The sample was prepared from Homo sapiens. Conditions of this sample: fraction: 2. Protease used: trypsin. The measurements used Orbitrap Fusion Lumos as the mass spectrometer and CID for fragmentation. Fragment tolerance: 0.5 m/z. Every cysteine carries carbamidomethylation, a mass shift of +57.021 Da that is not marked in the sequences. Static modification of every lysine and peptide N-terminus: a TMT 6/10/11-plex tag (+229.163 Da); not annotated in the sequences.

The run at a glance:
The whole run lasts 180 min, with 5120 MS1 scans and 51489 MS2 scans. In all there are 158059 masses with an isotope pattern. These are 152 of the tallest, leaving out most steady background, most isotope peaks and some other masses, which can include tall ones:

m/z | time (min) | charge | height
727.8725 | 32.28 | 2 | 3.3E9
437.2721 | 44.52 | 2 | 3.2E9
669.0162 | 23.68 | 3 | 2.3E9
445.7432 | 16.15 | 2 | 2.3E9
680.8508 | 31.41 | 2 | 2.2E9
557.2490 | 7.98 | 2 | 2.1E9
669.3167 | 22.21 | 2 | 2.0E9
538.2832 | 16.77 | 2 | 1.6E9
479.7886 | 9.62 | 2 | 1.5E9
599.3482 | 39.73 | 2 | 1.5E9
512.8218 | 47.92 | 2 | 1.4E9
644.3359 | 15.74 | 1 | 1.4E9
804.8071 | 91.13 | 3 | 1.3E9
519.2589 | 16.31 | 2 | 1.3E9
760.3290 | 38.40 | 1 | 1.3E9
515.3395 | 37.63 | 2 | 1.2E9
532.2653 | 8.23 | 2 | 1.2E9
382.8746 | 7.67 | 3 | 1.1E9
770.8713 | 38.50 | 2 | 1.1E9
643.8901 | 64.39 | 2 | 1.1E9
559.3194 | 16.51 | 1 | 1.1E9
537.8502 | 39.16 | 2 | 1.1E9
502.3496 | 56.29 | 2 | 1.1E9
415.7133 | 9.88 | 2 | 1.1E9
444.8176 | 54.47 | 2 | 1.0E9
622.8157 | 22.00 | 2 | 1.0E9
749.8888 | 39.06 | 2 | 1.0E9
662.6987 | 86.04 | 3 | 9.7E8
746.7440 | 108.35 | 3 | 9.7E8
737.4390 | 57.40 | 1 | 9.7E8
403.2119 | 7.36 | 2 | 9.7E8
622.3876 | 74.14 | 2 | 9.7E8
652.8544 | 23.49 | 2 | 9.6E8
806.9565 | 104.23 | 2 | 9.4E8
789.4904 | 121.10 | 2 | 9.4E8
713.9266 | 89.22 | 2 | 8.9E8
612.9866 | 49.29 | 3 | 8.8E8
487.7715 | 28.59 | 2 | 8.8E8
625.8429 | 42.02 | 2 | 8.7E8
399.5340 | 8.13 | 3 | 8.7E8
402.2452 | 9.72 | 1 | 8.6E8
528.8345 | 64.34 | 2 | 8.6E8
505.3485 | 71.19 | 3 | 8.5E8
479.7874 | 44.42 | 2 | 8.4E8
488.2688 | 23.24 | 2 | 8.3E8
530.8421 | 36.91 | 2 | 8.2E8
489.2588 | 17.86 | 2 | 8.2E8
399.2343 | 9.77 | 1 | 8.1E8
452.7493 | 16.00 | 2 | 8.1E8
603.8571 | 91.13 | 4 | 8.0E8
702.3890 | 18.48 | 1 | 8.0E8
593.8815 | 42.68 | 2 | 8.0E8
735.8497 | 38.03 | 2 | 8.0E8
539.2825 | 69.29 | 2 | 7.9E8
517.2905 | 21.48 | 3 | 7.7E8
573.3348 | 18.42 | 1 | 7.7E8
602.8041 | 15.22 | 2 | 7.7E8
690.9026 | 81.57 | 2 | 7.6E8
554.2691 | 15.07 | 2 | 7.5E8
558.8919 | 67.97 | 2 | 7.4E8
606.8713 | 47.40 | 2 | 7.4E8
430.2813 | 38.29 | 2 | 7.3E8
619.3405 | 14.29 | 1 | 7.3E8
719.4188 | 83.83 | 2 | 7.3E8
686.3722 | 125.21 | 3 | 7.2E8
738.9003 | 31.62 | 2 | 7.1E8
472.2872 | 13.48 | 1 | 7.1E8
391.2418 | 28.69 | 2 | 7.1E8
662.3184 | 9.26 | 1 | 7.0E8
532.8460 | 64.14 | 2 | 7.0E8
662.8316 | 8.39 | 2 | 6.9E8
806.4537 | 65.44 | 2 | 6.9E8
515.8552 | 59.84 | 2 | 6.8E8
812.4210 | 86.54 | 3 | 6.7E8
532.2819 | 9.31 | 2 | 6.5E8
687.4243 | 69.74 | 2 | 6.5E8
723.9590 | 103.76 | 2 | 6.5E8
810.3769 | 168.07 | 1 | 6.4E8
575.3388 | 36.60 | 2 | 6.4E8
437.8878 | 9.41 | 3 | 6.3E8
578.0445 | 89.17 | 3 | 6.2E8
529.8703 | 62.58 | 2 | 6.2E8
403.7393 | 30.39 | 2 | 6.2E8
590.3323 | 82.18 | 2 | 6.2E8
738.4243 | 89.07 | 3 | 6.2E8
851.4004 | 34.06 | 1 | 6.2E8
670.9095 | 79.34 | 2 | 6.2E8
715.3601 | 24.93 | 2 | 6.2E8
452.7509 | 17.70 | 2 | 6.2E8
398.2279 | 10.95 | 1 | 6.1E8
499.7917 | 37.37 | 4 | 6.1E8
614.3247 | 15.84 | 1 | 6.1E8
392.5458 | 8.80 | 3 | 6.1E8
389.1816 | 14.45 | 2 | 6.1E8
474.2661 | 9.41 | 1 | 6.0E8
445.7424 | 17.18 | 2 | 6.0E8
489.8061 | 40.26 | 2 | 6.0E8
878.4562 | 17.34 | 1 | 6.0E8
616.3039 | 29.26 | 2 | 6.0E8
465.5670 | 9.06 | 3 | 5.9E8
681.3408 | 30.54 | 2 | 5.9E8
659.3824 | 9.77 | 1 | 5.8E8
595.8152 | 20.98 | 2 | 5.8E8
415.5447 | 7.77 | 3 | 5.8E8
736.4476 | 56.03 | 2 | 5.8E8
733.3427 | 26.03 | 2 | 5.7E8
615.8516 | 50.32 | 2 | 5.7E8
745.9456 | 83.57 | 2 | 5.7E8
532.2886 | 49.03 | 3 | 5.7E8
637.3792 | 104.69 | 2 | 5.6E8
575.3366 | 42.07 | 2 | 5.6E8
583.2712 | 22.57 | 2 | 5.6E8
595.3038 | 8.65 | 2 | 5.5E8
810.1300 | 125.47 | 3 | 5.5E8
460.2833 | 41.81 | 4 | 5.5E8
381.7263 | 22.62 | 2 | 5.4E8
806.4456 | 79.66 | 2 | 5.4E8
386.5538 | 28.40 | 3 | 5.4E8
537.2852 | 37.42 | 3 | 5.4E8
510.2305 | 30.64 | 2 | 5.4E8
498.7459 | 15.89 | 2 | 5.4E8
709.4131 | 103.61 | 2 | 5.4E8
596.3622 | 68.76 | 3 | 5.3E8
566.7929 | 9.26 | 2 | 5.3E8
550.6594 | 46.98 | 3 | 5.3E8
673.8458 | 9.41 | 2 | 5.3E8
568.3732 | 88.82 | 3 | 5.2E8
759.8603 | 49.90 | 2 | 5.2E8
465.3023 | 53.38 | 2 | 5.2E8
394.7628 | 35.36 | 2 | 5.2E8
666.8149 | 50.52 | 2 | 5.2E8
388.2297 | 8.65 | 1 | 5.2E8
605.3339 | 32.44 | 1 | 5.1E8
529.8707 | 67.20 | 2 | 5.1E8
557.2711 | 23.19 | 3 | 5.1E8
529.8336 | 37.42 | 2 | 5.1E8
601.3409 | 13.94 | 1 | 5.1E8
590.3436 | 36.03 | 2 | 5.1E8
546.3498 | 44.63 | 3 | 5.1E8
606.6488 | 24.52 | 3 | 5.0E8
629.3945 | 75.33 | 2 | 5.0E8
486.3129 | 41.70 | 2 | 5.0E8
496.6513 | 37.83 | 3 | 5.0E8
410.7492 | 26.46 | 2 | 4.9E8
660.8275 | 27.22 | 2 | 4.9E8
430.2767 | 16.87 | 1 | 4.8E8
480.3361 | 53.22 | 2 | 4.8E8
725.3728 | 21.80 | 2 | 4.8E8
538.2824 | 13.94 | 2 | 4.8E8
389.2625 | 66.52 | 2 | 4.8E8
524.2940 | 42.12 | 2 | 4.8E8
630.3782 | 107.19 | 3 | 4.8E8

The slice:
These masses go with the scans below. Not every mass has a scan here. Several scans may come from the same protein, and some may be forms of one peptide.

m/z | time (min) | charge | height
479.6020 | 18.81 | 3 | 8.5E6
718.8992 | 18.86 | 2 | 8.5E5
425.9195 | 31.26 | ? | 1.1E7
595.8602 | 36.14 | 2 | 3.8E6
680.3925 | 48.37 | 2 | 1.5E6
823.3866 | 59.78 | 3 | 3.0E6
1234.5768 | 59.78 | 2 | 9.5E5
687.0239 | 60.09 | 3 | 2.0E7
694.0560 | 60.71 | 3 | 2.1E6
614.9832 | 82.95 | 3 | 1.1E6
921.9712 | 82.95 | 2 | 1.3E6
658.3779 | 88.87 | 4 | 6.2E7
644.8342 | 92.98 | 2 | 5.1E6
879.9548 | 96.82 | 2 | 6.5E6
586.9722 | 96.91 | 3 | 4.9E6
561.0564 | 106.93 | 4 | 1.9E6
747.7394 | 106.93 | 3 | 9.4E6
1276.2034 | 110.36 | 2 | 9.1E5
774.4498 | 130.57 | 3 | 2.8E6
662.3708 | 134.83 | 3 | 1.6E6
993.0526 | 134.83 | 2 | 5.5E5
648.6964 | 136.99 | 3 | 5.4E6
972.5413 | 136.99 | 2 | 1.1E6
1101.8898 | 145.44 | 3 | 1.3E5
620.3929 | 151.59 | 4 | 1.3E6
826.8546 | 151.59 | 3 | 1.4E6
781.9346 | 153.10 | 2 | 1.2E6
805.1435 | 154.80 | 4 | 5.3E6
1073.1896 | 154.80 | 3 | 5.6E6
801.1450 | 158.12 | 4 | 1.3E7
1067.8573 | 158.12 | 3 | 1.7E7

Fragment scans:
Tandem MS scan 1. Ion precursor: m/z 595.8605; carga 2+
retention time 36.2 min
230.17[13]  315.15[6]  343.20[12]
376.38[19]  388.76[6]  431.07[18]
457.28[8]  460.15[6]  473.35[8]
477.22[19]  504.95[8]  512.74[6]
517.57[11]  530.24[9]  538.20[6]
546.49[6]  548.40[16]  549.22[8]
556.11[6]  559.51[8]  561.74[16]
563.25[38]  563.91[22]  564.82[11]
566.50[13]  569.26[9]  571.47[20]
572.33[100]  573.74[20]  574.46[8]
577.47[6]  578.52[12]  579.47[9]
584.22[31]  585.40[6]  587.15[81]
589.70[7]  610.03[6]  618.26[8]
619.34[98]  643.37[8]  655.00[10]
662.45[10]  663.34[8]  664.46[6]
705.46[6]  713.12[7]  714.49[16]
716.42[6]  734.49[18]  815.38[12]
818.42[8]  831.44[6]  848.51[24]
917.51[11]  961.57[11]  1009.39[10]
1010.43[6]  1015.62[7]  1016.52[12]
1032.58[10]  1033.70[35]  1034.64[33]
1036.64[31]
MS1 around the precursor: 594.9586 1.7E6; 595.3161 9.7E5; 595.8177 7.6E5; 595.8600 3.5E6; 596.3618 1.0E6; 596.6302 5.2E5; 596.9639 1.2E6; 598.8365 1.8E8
Fragment matches: 315.15 a1, 343.20 b1, 376.38 y1, 457.28 b2, 477.22 y2, 548.40 y3, 549.22 y3+i, 572.33 b3, 587.15 prec-H2O^2, 619.34 y4, 643.37 b4, 714.49 b5, 716.42 y5-H2O, 734.49 y5, 815.38 b6, 831.44 y6-NH3, 848.51 y6
Rank 1: LNDAATK
Posterior probability: 99%
Alternatives: n/a

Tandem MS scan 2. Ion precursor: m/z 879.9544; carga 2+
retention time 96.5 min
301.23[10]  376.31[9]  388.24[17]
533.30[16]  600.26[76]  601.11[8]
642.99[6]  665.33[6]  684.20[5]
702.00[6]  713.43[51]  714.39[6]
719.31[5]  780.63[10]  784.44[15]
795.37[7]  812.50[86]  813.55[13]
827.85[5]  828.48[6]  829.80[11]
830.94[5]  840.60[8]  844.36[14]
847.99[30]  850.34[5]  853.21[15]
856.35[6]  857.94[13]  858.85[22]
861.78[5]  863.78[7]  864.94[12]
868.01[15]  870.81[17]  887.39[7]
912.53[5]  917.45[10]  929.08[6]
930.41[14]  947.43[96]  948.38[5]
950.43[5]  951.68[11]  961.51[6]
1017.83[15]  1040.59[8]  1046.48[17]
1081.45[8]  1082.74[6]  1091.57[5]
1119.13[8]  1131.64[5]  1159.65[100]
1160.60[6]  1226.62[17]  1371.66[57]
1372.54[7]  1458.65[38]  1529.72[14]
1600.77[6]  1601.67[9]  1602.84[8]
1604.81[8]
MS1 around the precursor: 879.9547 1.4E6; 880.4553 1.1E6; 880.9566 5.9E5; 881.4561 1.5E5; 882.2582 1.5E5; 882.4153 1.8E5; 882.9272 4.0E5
Fragment matches: 301.23 b1, 388.24 b2, 533.30 y4, 600.26 b4, 601.11 b4+i, 713.43 b5, 714.39 b5+i, 719.31 y6, 784.44 a6, 812.50 b6, 813.55 b6+i, 850.34 y7, 870.81 prec-H2O^2, 930.41 y8-NH3, 947.43 y8, 948.38 y8+i, 1040.59 b8, 1046.48 y9, 1159.65 y10, 1160.60 y10+i, 1226.62 b10, 1371.66 y12, 1372.54 y12+i, 1458.65 y13
Rank 1: ASPDLVPMGEWTAR
Posterior probability: 99%
Alternatives: n/a

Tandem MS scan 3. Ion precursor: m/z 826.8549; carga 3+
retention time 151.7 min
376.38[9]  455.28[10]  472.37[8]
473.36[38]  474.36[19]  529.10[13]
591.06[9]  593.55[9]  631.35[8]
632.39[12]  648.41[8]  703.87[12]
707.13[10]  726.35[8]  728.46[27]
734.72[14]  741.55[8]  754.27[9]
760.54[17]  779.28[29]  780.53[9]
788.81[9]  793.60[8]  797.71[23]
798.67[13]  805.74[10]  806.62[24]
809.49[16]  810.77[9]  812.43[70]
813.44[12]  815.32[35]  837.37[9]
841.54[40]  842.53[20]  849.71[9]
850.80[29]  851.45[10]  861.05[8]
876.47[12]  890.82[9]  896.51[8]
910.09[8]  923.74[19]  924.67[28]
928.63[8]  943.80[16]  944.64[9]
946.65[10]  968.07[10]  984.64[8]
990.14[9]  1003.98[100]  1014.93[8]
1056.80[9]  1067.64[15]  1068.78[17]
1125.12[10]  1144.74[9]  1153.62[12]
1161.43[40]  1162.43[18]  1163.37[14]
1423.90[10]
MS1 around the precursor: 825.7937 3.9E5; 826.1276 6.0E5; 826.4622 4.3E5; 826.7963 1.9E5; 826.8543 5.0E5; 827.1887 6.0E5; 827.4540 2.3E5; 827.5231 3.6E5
Fragment matches: 376.38 y1, 472.37 y4^2, 473.36 y2, 529.10 y5^2, 591.06 b8^2, 593.55 y6^2, 728.46 b4, 841.54 b5, 842.53 b5+i, 943.80 y4, 944.64 y4+i, 1003.98 b13^2, 1056.80 y5, 1067.64 b7, 1068.78 y14^2
Rank 1: LQEQLPELLEIIKPK
Posterior probability: 99%
Alternatives: n/a

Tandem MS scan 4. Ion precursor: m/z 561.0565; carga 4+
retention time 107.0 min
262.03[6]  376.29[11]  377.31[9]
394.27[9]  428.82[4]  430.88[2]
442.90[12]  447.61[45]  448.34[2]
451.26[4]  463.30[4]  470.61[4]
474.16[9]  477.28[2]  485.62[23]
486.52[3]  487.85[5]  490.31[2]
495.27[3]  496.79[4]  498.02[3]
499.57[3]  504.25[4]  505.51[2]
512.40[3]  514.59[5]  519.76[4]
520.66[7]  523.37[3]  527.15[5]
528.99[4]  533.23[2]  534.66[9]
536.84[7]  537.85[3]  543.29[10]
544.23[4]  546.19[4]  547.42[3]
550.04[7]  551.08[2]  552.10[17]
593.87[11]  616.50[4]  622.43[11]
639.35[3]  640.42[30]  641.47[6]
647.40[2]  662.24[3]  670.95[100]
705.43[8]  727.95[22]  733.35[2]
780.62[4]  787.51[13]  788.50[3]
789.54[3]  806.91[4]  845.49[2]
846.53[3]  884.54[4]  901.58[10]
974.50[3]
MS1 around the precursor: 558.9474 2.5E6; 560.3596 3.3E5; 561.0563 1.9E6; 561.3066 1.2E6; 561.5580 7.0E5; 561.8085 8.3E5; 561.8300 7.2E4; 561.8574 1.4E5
Fragment matches: 376.29 y1, 394.27 b5^2, 447.61 y10^3, 485.62 y11^3, 534.66 y12^3, 593.87 y8^2, 622.43 y9^2 or b4-H2O, 640.42 b4, 641.47 b4+i, 670.95 y10^2, 727.95 y11^2, 787.51 b5, 788.50 b5+i, 789.54 y4, 884.54 b6-NH3, 901.58 b6 or y14^2
Rank 1: LPSLFNPGNPDAFHEK
Posterior probability: 99%
Alternatives: n/a

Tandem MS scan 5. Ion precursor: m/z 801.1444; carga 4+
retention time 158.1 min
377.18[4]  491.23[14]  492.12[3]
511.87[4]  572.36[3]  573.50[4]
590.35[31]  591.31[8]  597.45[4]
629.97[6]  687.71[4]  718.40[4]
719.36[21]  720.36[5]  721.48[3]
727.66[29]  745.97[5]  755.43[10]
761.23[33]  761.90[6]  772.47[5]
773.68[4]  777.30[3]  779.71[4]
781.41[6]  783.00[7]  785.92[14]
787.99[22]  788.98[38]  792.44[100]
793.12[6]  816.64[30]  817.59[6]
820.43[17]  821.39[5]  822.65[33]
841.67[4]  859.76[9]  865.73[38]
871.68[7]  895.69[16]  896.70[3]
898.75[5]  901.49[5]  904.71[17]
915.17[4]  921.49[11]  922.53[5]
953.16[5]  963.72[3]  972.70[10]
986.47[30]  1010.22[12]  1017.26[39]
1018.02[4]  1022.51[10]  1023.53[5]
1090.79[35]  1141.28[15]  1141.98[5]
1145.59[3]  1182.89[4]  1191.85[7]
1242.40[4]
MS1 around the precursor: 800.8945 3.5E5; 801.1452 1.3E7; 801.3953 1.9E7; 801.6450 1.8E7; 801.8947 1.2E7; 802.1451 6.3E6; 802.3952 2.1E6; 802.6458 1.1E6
Fragment matches: 377.18 y3, 491.23 y4, 492.12 y4+i, 511.87 y9^2, 590.35 y5, 591.31 y5+i, 719.36 y6, 720.36 y6+i, 755.43 b5-NH3, 772.47 b5, 820.43 y7, 821.39 y7+i, 841.67 y14^2, 895.69 b13^2, 901.49 b6, 915.17 y15^2, 921.49 y8, 922.53 y8+i, 953.16 b14^2, 972.70 y16^2, 1017.26 b15^2, 1022.51 y9, 1023.53 y9+i, 1090.79 b16^2, 1141.28 b17^2, 1145.59 b8, 1191.85 b18^2
Rank 1: NLDSLEEDLDFLRDQFTTTEVNMAR
Posterior probability: 99%
Alternatives: n/a

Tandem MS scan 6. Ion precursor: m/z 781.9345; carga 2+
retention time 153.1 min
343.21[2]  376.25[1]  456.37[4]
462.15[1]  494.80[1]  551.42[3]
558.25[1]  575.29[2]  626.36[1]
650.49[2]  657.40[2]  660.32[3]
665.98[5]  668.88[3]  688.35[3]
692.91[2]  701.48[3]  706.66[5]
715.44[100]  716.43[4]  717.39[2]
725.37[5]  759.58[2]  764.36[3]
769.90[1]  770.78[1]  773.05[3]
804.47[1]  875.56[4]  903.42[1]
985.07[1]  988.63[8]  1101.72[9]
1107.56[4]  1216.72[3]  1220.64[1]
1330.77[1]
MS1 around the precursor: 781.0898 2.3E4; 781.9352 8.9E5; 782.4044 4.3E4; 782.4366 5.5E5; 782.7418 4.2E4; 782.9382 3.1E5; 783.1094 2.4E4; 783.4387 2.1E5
Fragment matches: 456.37 b2, 575.29 y5, 660.32 b4, 688.35 y6, 773.05 prec-H2O^2, 804.47 b6, 875.56 b7, 988.63 b8, 1101.72 b9, 1107.56 y11, 1216.72 b10, 1330.77 b11
Rank 1: LLGFGSALLDNVD
Posterior probability: 99%
Alternatives: n/a

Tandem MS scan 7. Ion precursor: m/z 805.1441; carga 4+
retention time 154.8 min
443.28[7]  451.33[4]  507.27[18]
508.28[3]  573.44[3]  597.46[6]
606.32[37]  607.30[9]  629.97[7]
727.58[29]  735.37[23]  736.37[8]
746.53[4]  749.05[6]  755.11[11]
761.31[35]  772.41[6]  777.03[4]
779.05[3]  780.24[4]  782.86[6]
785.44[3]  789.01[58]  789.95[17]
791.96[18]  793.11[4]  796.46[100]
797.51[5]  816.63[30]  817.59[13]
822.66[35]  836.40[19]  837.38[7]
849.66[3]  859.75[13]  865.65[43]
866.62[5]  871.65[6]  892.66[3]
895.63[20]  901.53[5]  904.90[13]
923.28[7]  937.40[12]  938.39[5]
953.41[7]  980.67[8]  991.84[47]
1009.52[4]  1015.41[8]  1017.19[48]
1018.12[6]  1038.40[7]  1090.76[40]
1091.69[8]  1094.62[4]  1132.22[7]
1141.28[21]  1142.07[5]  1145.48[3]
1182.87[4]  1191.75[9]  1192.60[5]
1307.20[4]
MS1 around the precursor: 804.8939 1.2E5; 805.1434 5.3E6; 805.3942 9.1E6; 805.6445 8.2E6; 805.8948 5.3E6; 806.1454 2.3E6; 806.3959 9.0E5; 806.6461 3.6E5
Compared with scan 5, this peptide measures about 16.00 Da heavier. Recurring here: that scan's b5, b6, b8, b13^2, b15^2, b16^2, b17^2 and b18^2. Shifted by that mass: that scan's y4 to 507.27, y5 to 606.32, y6 to 735.37, y7 to 836.40, y8 to 937.40.
Fragment matches: 507.27 y4, 508.28 y4+i, 606.32 y5, 607.30 y5+i, 735.37 y6, 736.37 y6+i, 772.41 b5, 836.40 y7, 837.38 y7+i, 849.66 y14^2, 895.63 b13^2, 901.53 b6, 937.40 y8, 938.39 y8+i, 980.67 y16^2, 1017.19 b15^2, 1090.76 b16^2, 1094.62 y18^2, 1141.28 b17^2, 1145.48 b8, 1191.75 b18^2
Rank 1: NLDSLEEDLDFLRDQFTTTEVNM(ox)AR
Posterior probability: 99%
Alternatives: n/a

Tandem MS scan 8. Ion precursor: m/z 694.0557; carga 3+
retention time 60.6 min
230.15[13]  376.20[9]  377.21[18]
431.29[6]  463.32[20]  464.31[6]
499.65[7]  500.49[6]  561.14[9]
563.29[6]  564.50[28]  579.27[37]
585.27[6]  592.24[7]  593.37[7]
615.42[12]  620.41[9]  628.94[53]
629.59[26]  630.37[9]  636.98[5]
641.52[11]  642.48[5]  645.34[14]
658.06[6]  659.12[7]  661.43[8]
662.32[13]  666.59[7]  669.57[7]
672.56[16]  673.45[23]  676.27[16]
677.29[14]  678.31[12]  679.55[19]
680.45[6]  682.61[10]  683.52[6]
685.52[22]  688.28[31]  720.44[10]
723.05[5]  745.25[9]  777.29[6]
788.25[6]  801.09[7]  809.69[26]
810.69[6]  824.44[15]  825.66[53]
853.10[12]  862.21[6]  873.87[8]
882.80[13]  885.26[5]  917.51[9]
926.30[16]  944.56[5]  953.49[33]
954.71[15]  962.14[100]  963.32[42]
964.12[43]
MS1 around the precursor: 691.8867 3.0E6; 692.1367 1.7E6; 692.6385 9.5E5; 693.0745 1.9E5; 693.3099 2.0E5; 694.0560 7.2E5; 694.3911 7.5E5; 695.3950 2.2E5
Fragment matches: 376.20 y1, 431.29 b2, 463.32 y2, 464.31 y2+i, 564.50 b6^2, 592.24 y3, 628.94 b7^2, 641.52 b4, 642.48 b4+i, 685.52 b8-H2O^2, 688.28 prec-H2O^3, 720.44 y8^2, 745.25 b9^2, 777.29 y9^2, 809.69 b10^2, 824.44 y5, 825.66 y10^2, 853.10 b11^2, 882.80 y11^2, 953.49 y6
Rank 1: SNPIKEEMTESK
Posterior probability: 99%
Alternatives: n/a

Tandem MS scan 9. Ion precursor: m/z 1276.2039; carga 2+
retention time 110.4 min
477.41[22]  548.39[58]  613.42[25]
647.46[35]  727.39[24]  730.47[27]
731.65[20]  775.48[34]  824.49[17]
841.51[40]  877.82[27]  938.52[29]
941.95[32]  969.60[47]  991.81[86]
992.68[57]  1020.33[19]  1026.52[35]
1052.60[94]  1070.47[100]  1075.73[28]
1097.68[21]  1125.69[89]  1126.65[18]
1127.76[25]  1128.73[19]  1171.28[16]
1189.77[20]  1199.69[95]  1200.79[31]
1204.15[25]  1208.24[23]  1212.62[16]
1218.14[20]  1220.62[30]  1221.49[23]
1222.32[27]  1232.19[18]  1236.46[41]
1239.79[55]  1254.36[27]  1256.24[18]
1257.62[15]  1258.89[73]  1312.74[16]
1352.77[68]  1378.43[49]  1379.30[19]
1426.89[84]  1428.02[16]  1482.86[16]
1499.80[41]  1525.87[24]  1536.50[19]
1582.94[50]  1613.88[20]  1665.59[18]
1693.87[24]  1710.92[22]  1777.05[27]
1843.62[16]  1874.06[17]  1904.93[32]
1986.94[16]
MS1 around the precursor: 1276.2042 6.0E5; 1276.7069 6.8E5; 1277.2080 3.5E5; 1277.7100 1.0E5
Fragment matches: 477.41 y2, 548.39 y3, 613.42 b4, 647.46 y4, 727.39 b5, 775.48 y5, 824.49 b6-NH3, 841.51 b6, 938.52 y6, 969.60 b7, 1026.52 b8, 1052.60 y7, 1097.68 a9, 1125.69 b9, 1126.65 b9+i, 1199.69 y8, 1200.79 y8+i, 1239.79 b10, 1312.74 y9, 1352.77 b11, 1426.89 y10, 1428.02 y10+i, 1482.86 b12-NH3, 1499.80 b12, 1525.87 y11, 1582.94 y12, 1613.88 b13, 1693.87 y13-NH3, 1710.92 y13, 1777.05 b14, 1904.93 b15
Rank 1: LGVNNNQGVNIFNYQVATK
Posterior probability: 99%
Alternatives: n/a

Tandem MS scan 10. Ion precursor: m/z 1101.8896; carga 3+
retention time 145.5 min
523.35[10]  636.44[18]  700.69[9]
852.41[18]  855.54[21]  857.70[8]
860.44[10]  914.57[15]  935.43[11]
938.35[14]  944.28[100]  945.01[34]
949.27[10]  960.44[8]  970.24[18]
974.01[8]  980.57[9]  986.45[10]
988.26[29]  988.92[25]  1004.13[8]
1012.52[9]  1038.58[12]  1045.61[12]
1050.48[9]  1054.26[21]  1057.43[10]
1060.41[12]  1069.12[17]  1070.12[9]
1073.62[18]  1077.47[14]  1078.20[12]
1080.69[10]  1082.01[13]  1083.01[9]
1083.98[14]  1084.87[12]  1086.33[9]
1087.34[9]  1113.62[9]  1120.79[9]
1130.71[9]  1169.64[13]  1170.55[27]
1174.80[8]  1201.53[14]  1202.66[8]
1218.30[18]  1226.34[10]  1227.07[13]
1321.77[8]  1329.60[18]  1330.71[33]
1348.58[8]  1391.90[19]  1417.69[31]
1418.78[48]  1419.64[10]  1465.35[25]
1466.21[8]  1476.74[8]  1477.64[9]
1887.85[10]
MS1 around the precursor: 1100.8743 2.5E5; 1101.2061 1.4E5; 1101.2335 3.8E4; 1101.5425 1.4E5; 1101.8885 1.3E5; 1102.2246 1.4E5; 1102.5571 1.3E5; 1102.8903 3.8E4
Fragment matches: 523.35 y2, 636.44 y3, 852.41 y5, 855.54 b5, 857.70 b13^2, 914.57 b14^2, 944.28 y14^2, 988.26 b15^2, 1045.61 a7, 1073.62 b7, 1169.64 y8, 1201.53 b8, 1202.66 b8+i, 1227.07 b19^2, 1329.60 y9, 1417.69 b10, 1476.74 y10, 1477.64 y10+i
Rank 1: HFLLDFAQSEPAQNFCGPYSELFK
Posterior probability: 90%
Alternatives: n/a

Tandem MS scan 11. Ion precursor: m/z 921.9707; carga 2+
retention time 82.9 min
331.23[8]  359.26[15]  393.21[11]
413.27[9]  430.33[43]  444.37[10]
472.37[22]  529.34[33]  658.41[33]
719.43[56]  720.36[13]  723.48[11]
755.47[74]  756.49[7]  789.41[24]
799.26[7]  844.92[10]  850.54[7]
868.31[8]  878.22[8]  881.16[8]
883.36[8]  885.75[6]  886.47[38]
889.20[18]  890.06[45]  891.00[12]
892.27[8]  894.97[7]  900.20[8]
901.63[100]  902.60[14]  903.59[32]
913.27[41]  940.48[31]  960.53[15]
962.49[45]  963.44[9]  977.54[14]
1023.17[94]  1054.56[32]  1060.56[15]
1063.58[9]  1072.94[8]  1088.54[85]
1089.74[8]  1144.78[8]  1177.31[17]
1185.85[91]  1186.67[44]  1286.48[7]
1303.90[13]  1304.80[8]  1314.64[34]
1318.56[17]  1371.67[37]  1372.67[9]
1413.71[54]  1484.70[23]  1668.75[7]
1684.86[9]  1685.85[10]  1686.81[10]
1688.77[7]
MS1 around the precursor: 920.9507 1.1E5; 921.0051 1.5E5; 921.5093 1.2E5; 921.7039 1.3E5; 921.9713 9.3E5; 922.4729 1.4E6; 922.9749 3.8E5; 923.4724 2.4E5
Fragment matches: 331.23 a1, 359.26 b1, 413.27 y4-NH3, 430.33 y4, 444.37 a2, 472.37 b2, 529.34 y5, 658.41 y6 or b3, 755.47 y7, 756.49 y7+i, 789.41 b4, 883.36 y8, 886.47 b5-NH3, 903.59 b5, 913.27 prec-H2O^2, 940.48 y9, 960.53 b6, 1054.56 y10, 1060.56 a7, 1088.54 b7, 1314.64 b9, 1371.67 y12, 1372.67 y12+i, 1413.71 b10, 1484.70 y13, 1668.75 b13
Rank 1: EIWMNGQPEVPGTR
Posterior probability: 99%
Alternatives: n/a

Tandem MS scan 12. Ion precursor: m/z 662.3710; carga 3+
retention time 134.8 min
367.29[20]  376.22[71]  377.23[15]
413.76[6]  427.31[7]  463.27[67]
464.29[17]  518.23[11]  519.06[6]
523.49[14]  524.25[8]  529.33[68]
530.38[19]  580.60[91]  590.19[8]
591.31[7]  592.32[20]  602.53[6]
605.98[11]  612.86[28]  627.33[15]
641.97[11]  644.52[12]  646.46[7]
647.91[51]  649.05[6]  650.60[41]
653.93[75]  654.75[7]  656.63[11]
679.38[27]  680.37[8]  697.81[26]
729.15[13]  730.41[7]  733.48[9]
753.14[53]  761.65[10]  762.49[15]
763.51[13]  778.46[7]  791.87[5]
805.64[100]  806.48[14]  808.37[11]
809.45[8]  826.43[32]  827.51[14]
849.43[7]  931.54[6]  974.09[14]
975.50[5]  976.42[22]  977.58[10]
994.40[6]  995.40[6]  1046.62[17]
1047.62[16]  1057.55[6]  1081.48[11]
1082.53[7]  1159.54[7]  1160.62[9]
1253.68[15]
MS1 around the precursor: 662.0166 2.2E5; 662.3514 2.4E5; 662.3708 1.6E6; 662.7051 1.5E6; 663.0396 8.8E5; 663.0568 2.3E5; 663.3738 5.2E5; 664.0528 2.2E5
Fragment matches: 376.22 y1, 377.23 y1+i, 413.76 y5^2, 463.27 y2, 464.29 y2+i, 529.33 b3, 530.38 b3+i, 580.60 b9^2, 592.32 y3, 653.93 b10^2, 656.63 prec-H2O^3, 679.38 y4, 697.81 b11^2, 729.15 y11^2, 753.14 b12-H2O^2, 778.46 y12^2, 805.64 b13^2, 808.37 y5-H2O, 826.43 y5, 827.51 y5+i, 931.54 b7, 1046.62 b8, 1159.54 b9
Rank 1: SLVPGFTDIFSESK
Posterior probability: 99%
Alternatives: n/a

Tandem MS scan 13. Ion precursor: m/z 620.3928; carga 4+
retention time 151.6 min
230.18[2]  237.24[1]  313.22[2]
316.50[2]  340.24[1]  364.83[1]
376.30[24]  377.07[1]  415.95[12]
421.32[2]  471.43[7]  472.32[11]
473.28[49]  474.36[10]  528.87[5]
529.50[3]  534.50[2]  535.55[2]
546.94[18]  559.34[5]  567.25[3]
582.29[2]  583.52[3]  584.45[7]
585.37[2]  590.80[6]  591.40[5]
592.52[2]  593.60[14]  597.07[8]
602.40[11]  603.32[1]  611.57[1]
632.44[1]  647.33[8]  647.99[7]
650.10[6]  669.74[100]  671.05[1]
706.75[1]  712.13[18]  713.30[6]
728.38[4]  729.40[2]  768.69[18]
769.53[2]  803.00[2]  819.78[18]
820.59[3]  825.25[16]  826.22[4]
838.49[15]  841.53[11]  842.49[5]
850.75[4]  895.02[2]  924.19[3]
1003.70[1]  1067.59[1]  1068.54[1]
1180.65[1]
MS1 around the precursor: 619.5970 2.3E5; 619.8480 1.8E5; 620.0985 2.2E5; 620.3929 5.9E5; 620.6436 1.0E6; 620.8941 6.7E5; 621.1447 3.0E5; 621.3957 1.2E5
The same neutral mass as scan 3, at another charge and at about the same time. Recurring here: that scan's b5, b7, b8^2, y1, y2, y4^2, y5^2 and y6^2.
Fragment matches: 376.30 y1, 415.95 y3^2, 471.43 b2, 472.32 y4^2, 473.28 y2, 474.36 y2+i, 528.87 y5^2, 534.50 b7^2, 546.94 y10^3, 590.80 b8^2, 593.60 y6^2, 647.33 b9^2, 650.10 y7^2, 669.74 b13^3 or y13^3, 712.13 b10^2, 728.38 b4, 729.40 b4+i, 768.69 b11^2, 819.78 y10^2, 825.25 b12^2, 841.53 b5, 842.49 b5+i, 1067.59 b7, 1068.54 b7+i
Rank 1: LQEQLPELLEIIKPK
Posterior probability: 99%
Alternatives: n/a

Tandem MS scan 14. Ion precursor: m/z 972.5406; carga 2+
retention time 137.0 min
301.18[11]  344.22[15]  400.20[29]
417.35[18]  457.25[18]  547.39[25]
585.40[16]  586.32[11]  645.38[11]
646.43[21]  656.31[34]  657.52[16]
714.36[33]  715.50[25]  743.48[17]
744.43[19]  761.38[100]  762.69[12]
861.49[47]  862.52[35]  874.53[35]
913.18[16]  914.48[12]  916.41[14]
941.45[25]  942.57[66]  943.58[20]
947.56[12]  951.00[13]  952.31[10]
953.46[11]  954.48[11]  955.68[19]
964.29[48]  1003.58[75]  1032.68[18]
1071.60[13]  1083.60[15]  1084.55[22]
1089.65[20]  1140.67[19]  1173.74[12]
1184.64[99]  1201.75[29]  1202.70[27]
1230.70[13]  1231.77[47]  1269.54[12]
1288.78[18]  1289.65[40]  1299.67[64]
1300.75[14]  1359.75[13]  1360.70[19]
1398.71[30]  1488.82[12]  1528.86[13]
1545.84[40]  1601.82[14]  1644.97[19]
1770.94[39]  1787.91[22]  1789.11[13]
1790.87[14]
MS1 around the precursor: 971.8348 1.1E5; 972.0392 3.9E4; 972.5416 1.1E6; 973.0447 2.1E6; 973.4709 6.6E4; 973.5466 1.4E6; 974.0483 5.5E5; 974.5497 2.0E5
Fragment matches: 344.22 b1, 457.25 b2, 585.40 b3, 656.31 y6, 714.36 b4, 743.48 y7, 744.43 y14^2, 861.49 b5, 953.46 y10-NH3, 1003.58 a7, 1071.60 b8-NH3, 1083.60 y11, 1184.64 b9-NH3, 1201.75 b9, 1202.70 b9+i, 1230.70 y12, 1288.78 b10, 1359.75 y13
Rank 1: NLQEFLGGLSPGVLDR
Posterior probability: 99%
Alternatives: n/a

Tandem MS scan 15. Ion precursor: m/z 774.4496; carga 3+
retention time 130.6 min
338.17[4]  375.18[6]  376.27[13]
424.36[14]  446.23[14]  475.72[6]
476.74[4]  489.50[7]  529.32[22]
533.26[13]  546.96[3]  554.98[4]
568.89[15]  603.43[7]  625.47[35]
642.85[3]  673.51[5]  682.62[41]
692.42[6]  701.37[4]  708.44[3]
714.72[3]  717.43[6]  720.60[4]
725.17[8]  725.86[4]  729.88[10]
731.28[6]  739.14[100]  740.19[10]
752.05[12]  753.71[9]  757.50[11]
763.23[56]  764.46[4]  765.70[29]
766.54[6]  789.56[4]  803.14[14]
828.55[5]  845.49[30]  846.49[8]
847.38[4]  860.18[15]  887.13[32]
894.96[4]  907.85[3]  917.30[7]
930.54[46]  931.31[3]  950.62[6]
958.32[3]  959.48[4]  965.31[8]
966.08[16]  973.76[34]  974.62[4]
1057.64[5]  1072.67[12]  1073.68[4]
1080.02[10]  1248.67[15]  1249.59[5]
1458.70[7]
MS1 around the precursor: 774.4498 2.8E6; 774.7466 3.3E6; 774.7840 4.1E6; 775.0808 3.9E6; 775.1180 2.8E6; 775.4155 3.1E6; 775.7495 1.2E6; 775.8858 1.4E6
Fragment matches: 376.27 y1, 489.50 y2, 568.89 b7^2, 603.43 y3, 625.47 b8^2, 673.51 b9-H2O^2, 682.62 b9^2, 708.44 b4, 717.43 y4, 729.88 b10-H2O^2, 739.14 b10^2, 757.50 y5-NH3, 765.70 b11-H2O^2, 803.14 b12^2, 828.55 y6-NH3, 845.49 y6, 846.49 y6+i, 860.18 b13^2, 950.62 b6, 973.76 b15^2, 1072.67 y8, 1073.68 y8+i
Rank 1: ELVHLEWLNLAGNNLK
Posterior probability: 99%
Alternatives: n/a

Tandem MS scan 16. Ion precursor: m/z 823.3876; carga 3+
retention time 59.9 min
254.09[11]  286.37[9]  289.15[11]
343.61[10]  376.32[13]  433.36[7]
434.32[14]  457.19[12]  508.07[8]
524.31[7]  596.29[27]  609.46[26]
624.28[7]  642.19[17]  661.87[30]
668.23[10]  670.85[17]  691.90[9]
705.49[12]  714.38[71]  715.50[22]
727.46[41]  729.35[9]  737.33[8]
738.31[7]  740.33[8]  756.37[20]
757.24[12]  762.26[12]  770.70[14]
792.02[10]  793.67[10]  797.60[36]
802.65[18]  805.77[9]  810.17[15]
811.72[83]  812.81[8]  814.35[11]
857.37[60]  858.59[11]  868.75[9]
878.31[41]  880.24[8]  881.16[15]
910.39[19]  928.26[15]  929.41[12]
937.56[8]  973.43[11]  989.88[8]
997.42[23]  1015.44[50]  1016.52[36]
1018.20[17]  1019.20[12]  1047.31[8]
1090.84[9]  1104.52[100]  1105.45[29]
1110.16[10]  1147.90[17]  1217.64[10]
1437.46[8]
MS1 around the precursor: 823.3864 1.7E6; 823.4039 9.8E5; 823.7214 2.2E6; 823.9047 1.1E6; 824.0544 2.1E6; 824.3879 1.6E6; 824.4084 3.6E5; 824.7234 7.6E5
Fragment matches: 289.15 y3, 376.32 y4, 433.36 y5, 457.19 b3, 508.07 y10^2, 596.29 y6, 642.19 b11^2, 661.87 b12-H2O^2, 670.85 b12^2, 714.38 b5, 715.50 b5+i, 727.46 b13^2, 737.33 y15^2, 756.37 y7, 757.24 y7+i, 797.60 b15-H2O^2, 857.37 y8, 878.31 y18^2, 910.39 y9-H2O, 928.26 y9 or b17-H2O^2, 997.42 y10-H2O or y20-H2O^2, 1015.44 y10, 1016.52 y10+i, 1047.31 b19^2, 1090.84 b20^2, 1110.16 b21-H2O^2
Rank 1: LGGPCPPSSNSGISATCYGSGGR
Posterior probability: 99%
Alternatives: n/a

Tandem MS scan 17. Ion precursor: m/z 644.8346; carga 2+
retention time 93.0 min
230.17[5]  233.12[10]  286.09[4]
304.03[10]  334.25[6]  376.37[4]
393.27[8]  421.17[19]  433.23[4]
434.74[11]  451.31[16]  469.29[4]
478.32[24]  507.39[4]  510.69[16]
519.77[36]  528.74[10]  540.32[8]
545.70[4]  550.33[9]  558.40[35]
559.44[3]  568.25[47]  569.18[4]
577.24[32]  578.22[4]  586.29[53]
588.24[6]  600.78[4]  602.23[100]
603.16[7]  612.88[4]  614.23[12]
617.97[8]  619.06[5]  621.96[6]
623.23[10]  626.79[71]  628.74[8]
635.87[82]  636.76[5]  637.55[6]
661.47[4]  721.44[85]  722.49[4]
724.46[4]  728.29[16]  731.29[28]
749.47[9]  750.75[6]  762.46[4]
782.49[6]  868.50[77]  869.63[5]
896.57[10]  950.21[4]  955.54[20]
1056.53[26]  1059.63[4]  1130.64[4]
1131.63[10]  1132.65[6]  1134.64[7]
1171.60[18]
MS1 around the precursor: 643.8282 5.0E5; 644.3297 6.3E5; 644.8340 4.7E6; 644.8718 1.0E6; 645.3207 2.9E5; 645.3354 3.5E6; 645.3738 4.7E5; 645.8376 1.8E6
Fragment matches: 233.12 y2, 334.25 y3, 421.17 y4, 540.32 b3-H2O, 550.33 y5-H2O, 558.40 b3, 559.44 b3+i, 568.25 y5, 569.18 y5+i, 635.87 prec-H2O^2, 721.44 b4, 722.49 b4+i, 731.29 y6, 868.50 b5, 869.63 b5+i, 955.54 b6, 1056.53 b7, 1171.60 b8
Rank 1: NTLYFSTDV
Posterior probability: 99%
Alternatives: n/a

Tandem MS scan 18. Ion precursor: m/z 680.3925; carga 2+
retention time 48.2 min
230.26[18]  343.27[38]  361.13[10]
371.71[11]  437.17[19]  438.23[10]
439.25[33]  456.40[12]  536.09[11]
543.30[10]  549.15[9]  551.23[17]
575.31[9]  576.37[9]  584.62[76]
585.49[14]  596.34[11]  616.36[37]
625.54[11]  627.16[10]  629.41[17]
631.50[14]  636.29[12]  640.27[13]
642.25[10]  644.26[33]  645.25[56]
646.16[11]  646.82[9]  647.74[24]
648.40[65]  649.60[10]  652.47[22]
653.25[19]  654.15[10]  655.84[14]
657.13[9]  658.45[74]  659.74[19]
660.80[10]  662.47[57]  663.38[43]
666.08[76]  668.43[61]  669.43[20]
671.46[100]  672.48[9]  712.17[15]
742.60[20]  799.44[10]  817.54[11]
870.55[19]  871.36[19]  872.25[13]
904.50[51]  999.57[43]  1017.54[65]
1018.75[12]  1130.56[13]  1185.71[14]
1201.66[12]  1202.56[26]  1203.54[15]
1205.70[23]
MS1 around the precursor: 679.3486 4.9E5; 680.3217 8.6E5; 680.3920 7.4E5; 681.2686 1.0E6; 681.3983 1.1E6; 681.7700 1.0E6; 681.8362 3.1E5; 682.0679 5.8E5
Fragment matches: 343.27 b1, 361.13 y3, 456.40 b2, 543.30 b3, 742.60 b5, 799.44 y7-H2O, 817.54 y7, 870.55 b6, 904.50 y8, 999.57 b7, 1017.54 y9, 1185.71 b9
Rank 1: LISQAQEVSR
Posterior probability: 99%
Alternatives: n/a

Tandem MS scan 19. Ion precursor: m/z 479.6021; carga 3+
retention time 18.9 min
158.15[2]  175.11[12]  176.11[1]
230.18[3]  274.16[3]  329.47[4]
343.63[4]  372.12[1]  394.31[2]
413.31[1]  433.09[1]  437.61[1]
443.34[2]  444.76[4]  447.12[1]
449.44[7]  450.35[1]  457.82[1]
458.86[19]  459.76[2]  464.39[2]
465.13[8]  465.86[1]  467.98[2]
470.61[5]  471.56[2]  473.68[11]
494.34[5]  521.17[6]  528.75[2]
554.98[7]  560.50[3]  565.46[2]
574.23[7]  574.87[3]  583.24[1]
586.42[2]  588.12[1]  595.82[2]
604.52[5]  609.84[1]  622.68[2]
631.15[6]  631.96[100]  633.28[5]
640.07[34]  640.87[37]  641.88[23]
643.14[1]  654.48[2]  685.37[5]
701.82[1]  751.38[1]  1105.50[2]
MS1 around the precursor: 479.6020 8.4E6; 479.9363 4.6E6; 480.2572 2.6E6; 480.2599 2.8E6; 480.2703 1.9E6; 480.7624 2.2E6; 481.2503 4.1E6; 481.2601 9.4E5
Fragment matches: 175.11 y1, 329.47 b1, 458.86 b4^2, 473.68 prec-H2O^3, 494.34 b5^2, 521.17 y4, 554.98 y7^2, 574.23 b6^2, 631.96 b7^2, 633.28 y5-NH3
Rank 1: VKTEACDR
Posterior probability: 99%
Alternatives: n/a

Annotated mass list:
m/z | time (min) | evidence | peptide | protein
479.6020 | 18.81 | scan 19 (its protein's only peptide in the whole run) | VKTEACDR | GTPBP4 (rests on one peptide)
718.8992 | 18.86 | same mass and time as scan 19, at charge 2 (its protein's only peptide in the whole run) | VKTEACDR | GTPBP4 (rests on one peptide)
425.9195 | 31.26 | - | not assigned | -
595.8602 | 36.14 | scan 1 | LNDAATK | CEP97
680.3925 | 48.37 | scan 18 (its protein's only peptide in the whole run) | LISQAQEVSR | KIFC3 (rests on one peptide)
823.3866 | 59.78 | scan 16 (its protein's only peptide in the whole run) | LGGPCPPSSNSGISATCYGSGGR | PMEPA1 (rests on one peptide)
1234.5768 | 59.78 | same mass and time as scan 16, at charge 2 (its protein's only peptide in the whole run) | LGGPCPPSSNSGISATCYGSGGR | PMEPA1 (rests on one peptide)
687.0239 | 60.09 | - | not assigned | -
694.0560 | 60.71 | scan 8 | SNPIKEEMTESK | U2SURP
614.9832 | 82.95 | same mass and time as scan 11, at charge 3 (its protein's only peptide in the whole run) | EIWMNGQPEVPGTR | EVA1A (rests on one peptide)
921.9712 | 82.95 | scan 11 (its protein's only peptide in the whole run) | EIWMNGQPEVPGTR | EVA1A (rests on one peptide)
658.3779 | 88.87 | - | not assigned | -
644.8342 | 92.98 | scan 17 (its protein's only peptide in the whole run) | NTLYFSTDV | ABR (rests on one peptide)
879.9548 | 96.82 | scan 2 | ASPDLVPMGEWTAR | AP2A1
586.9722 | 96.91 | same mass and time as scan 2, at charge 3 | ASPDLVPMGEWTAR | AP2A1
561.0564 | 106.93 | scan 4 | LPSLFNPGNPDAFHEK | COG2
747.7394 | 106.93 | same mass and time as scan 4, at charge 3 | LPSLFNPGNPDAFHEK | COG2
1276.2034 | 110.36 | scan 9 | LGVNNNQGVNIFNYQVATK | ANKFY1
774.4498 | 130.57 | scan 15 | ELVHLEWLNLAGNNLK | CEP97
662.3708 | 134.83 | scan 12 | SLVPGFTDIFSESK | ZZEF1
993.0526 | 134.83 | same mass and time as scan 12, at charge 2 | SLVPGFTDIFSESK | ZZEF1
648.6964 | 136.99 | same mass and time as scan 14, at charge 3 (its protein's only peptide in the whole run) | NLQEFLGGLSPGVLDR | GTF2H4 (rests on one peptide)
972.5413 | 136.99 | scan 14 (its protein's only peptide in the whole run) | NLQEFLGGLSPGVLDR | GTF2H4 (rests on one peptide)
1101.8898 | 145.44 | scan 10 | HFLLDFAQSEPAQNFCGPYSELFK | ZZEF1
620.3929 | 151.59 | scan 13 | LQEQLPELLEIIKPK | COG2
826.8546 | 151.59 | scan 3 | LQEQLPELLEIIKPK | COG2
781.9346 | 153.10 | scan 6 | LLGFGSALLDNVD | AP2A1
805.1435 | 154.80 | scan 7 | NLDSLEEDLDFLRDQFTTTEVNM(ox)AR | VBP1
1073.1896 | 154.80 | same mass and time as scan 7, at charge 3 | NLDSLEEDLDFLRDQFTTTEVNM(ox)AR | VBP1
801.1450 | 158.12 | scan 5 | NLDSLEEDLDFLRDQFTTTEVNMAR | VBP1
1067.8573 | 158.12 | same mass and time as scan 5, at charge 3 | NLDSLEEDLDFLRDQFTTTEVNMAR | VBP1

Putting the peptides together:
- Scans 1 and 15: 2 peptides of Centrosomal protein of 97 kDa (CEP97, Q8IW35). These scans cover residues 100-115 and 558-564 of its 865 residues.
- Scans 2 and 6: 2 peptides of AP-2 complex subunit alpha-1 (AP2A1, O95782). These scans cover residues 178-191 and 908-920 of its 977 residues.
- Scans 3, 4 and 13: 2 peptides of Conserved oligomeric Golgi complex subunit 2 (COG2, Q14746). These scans cover residues 328-343 and 523-537 of its 738 residues.
- Scans 10 and 12: 2 peptides of Zinc finger ZZ-type and EF-hand domain-containing protein 1 (ZZEF1, O43149). These scans cover residues 163-176 and 1289-1312 of its 2961 residues.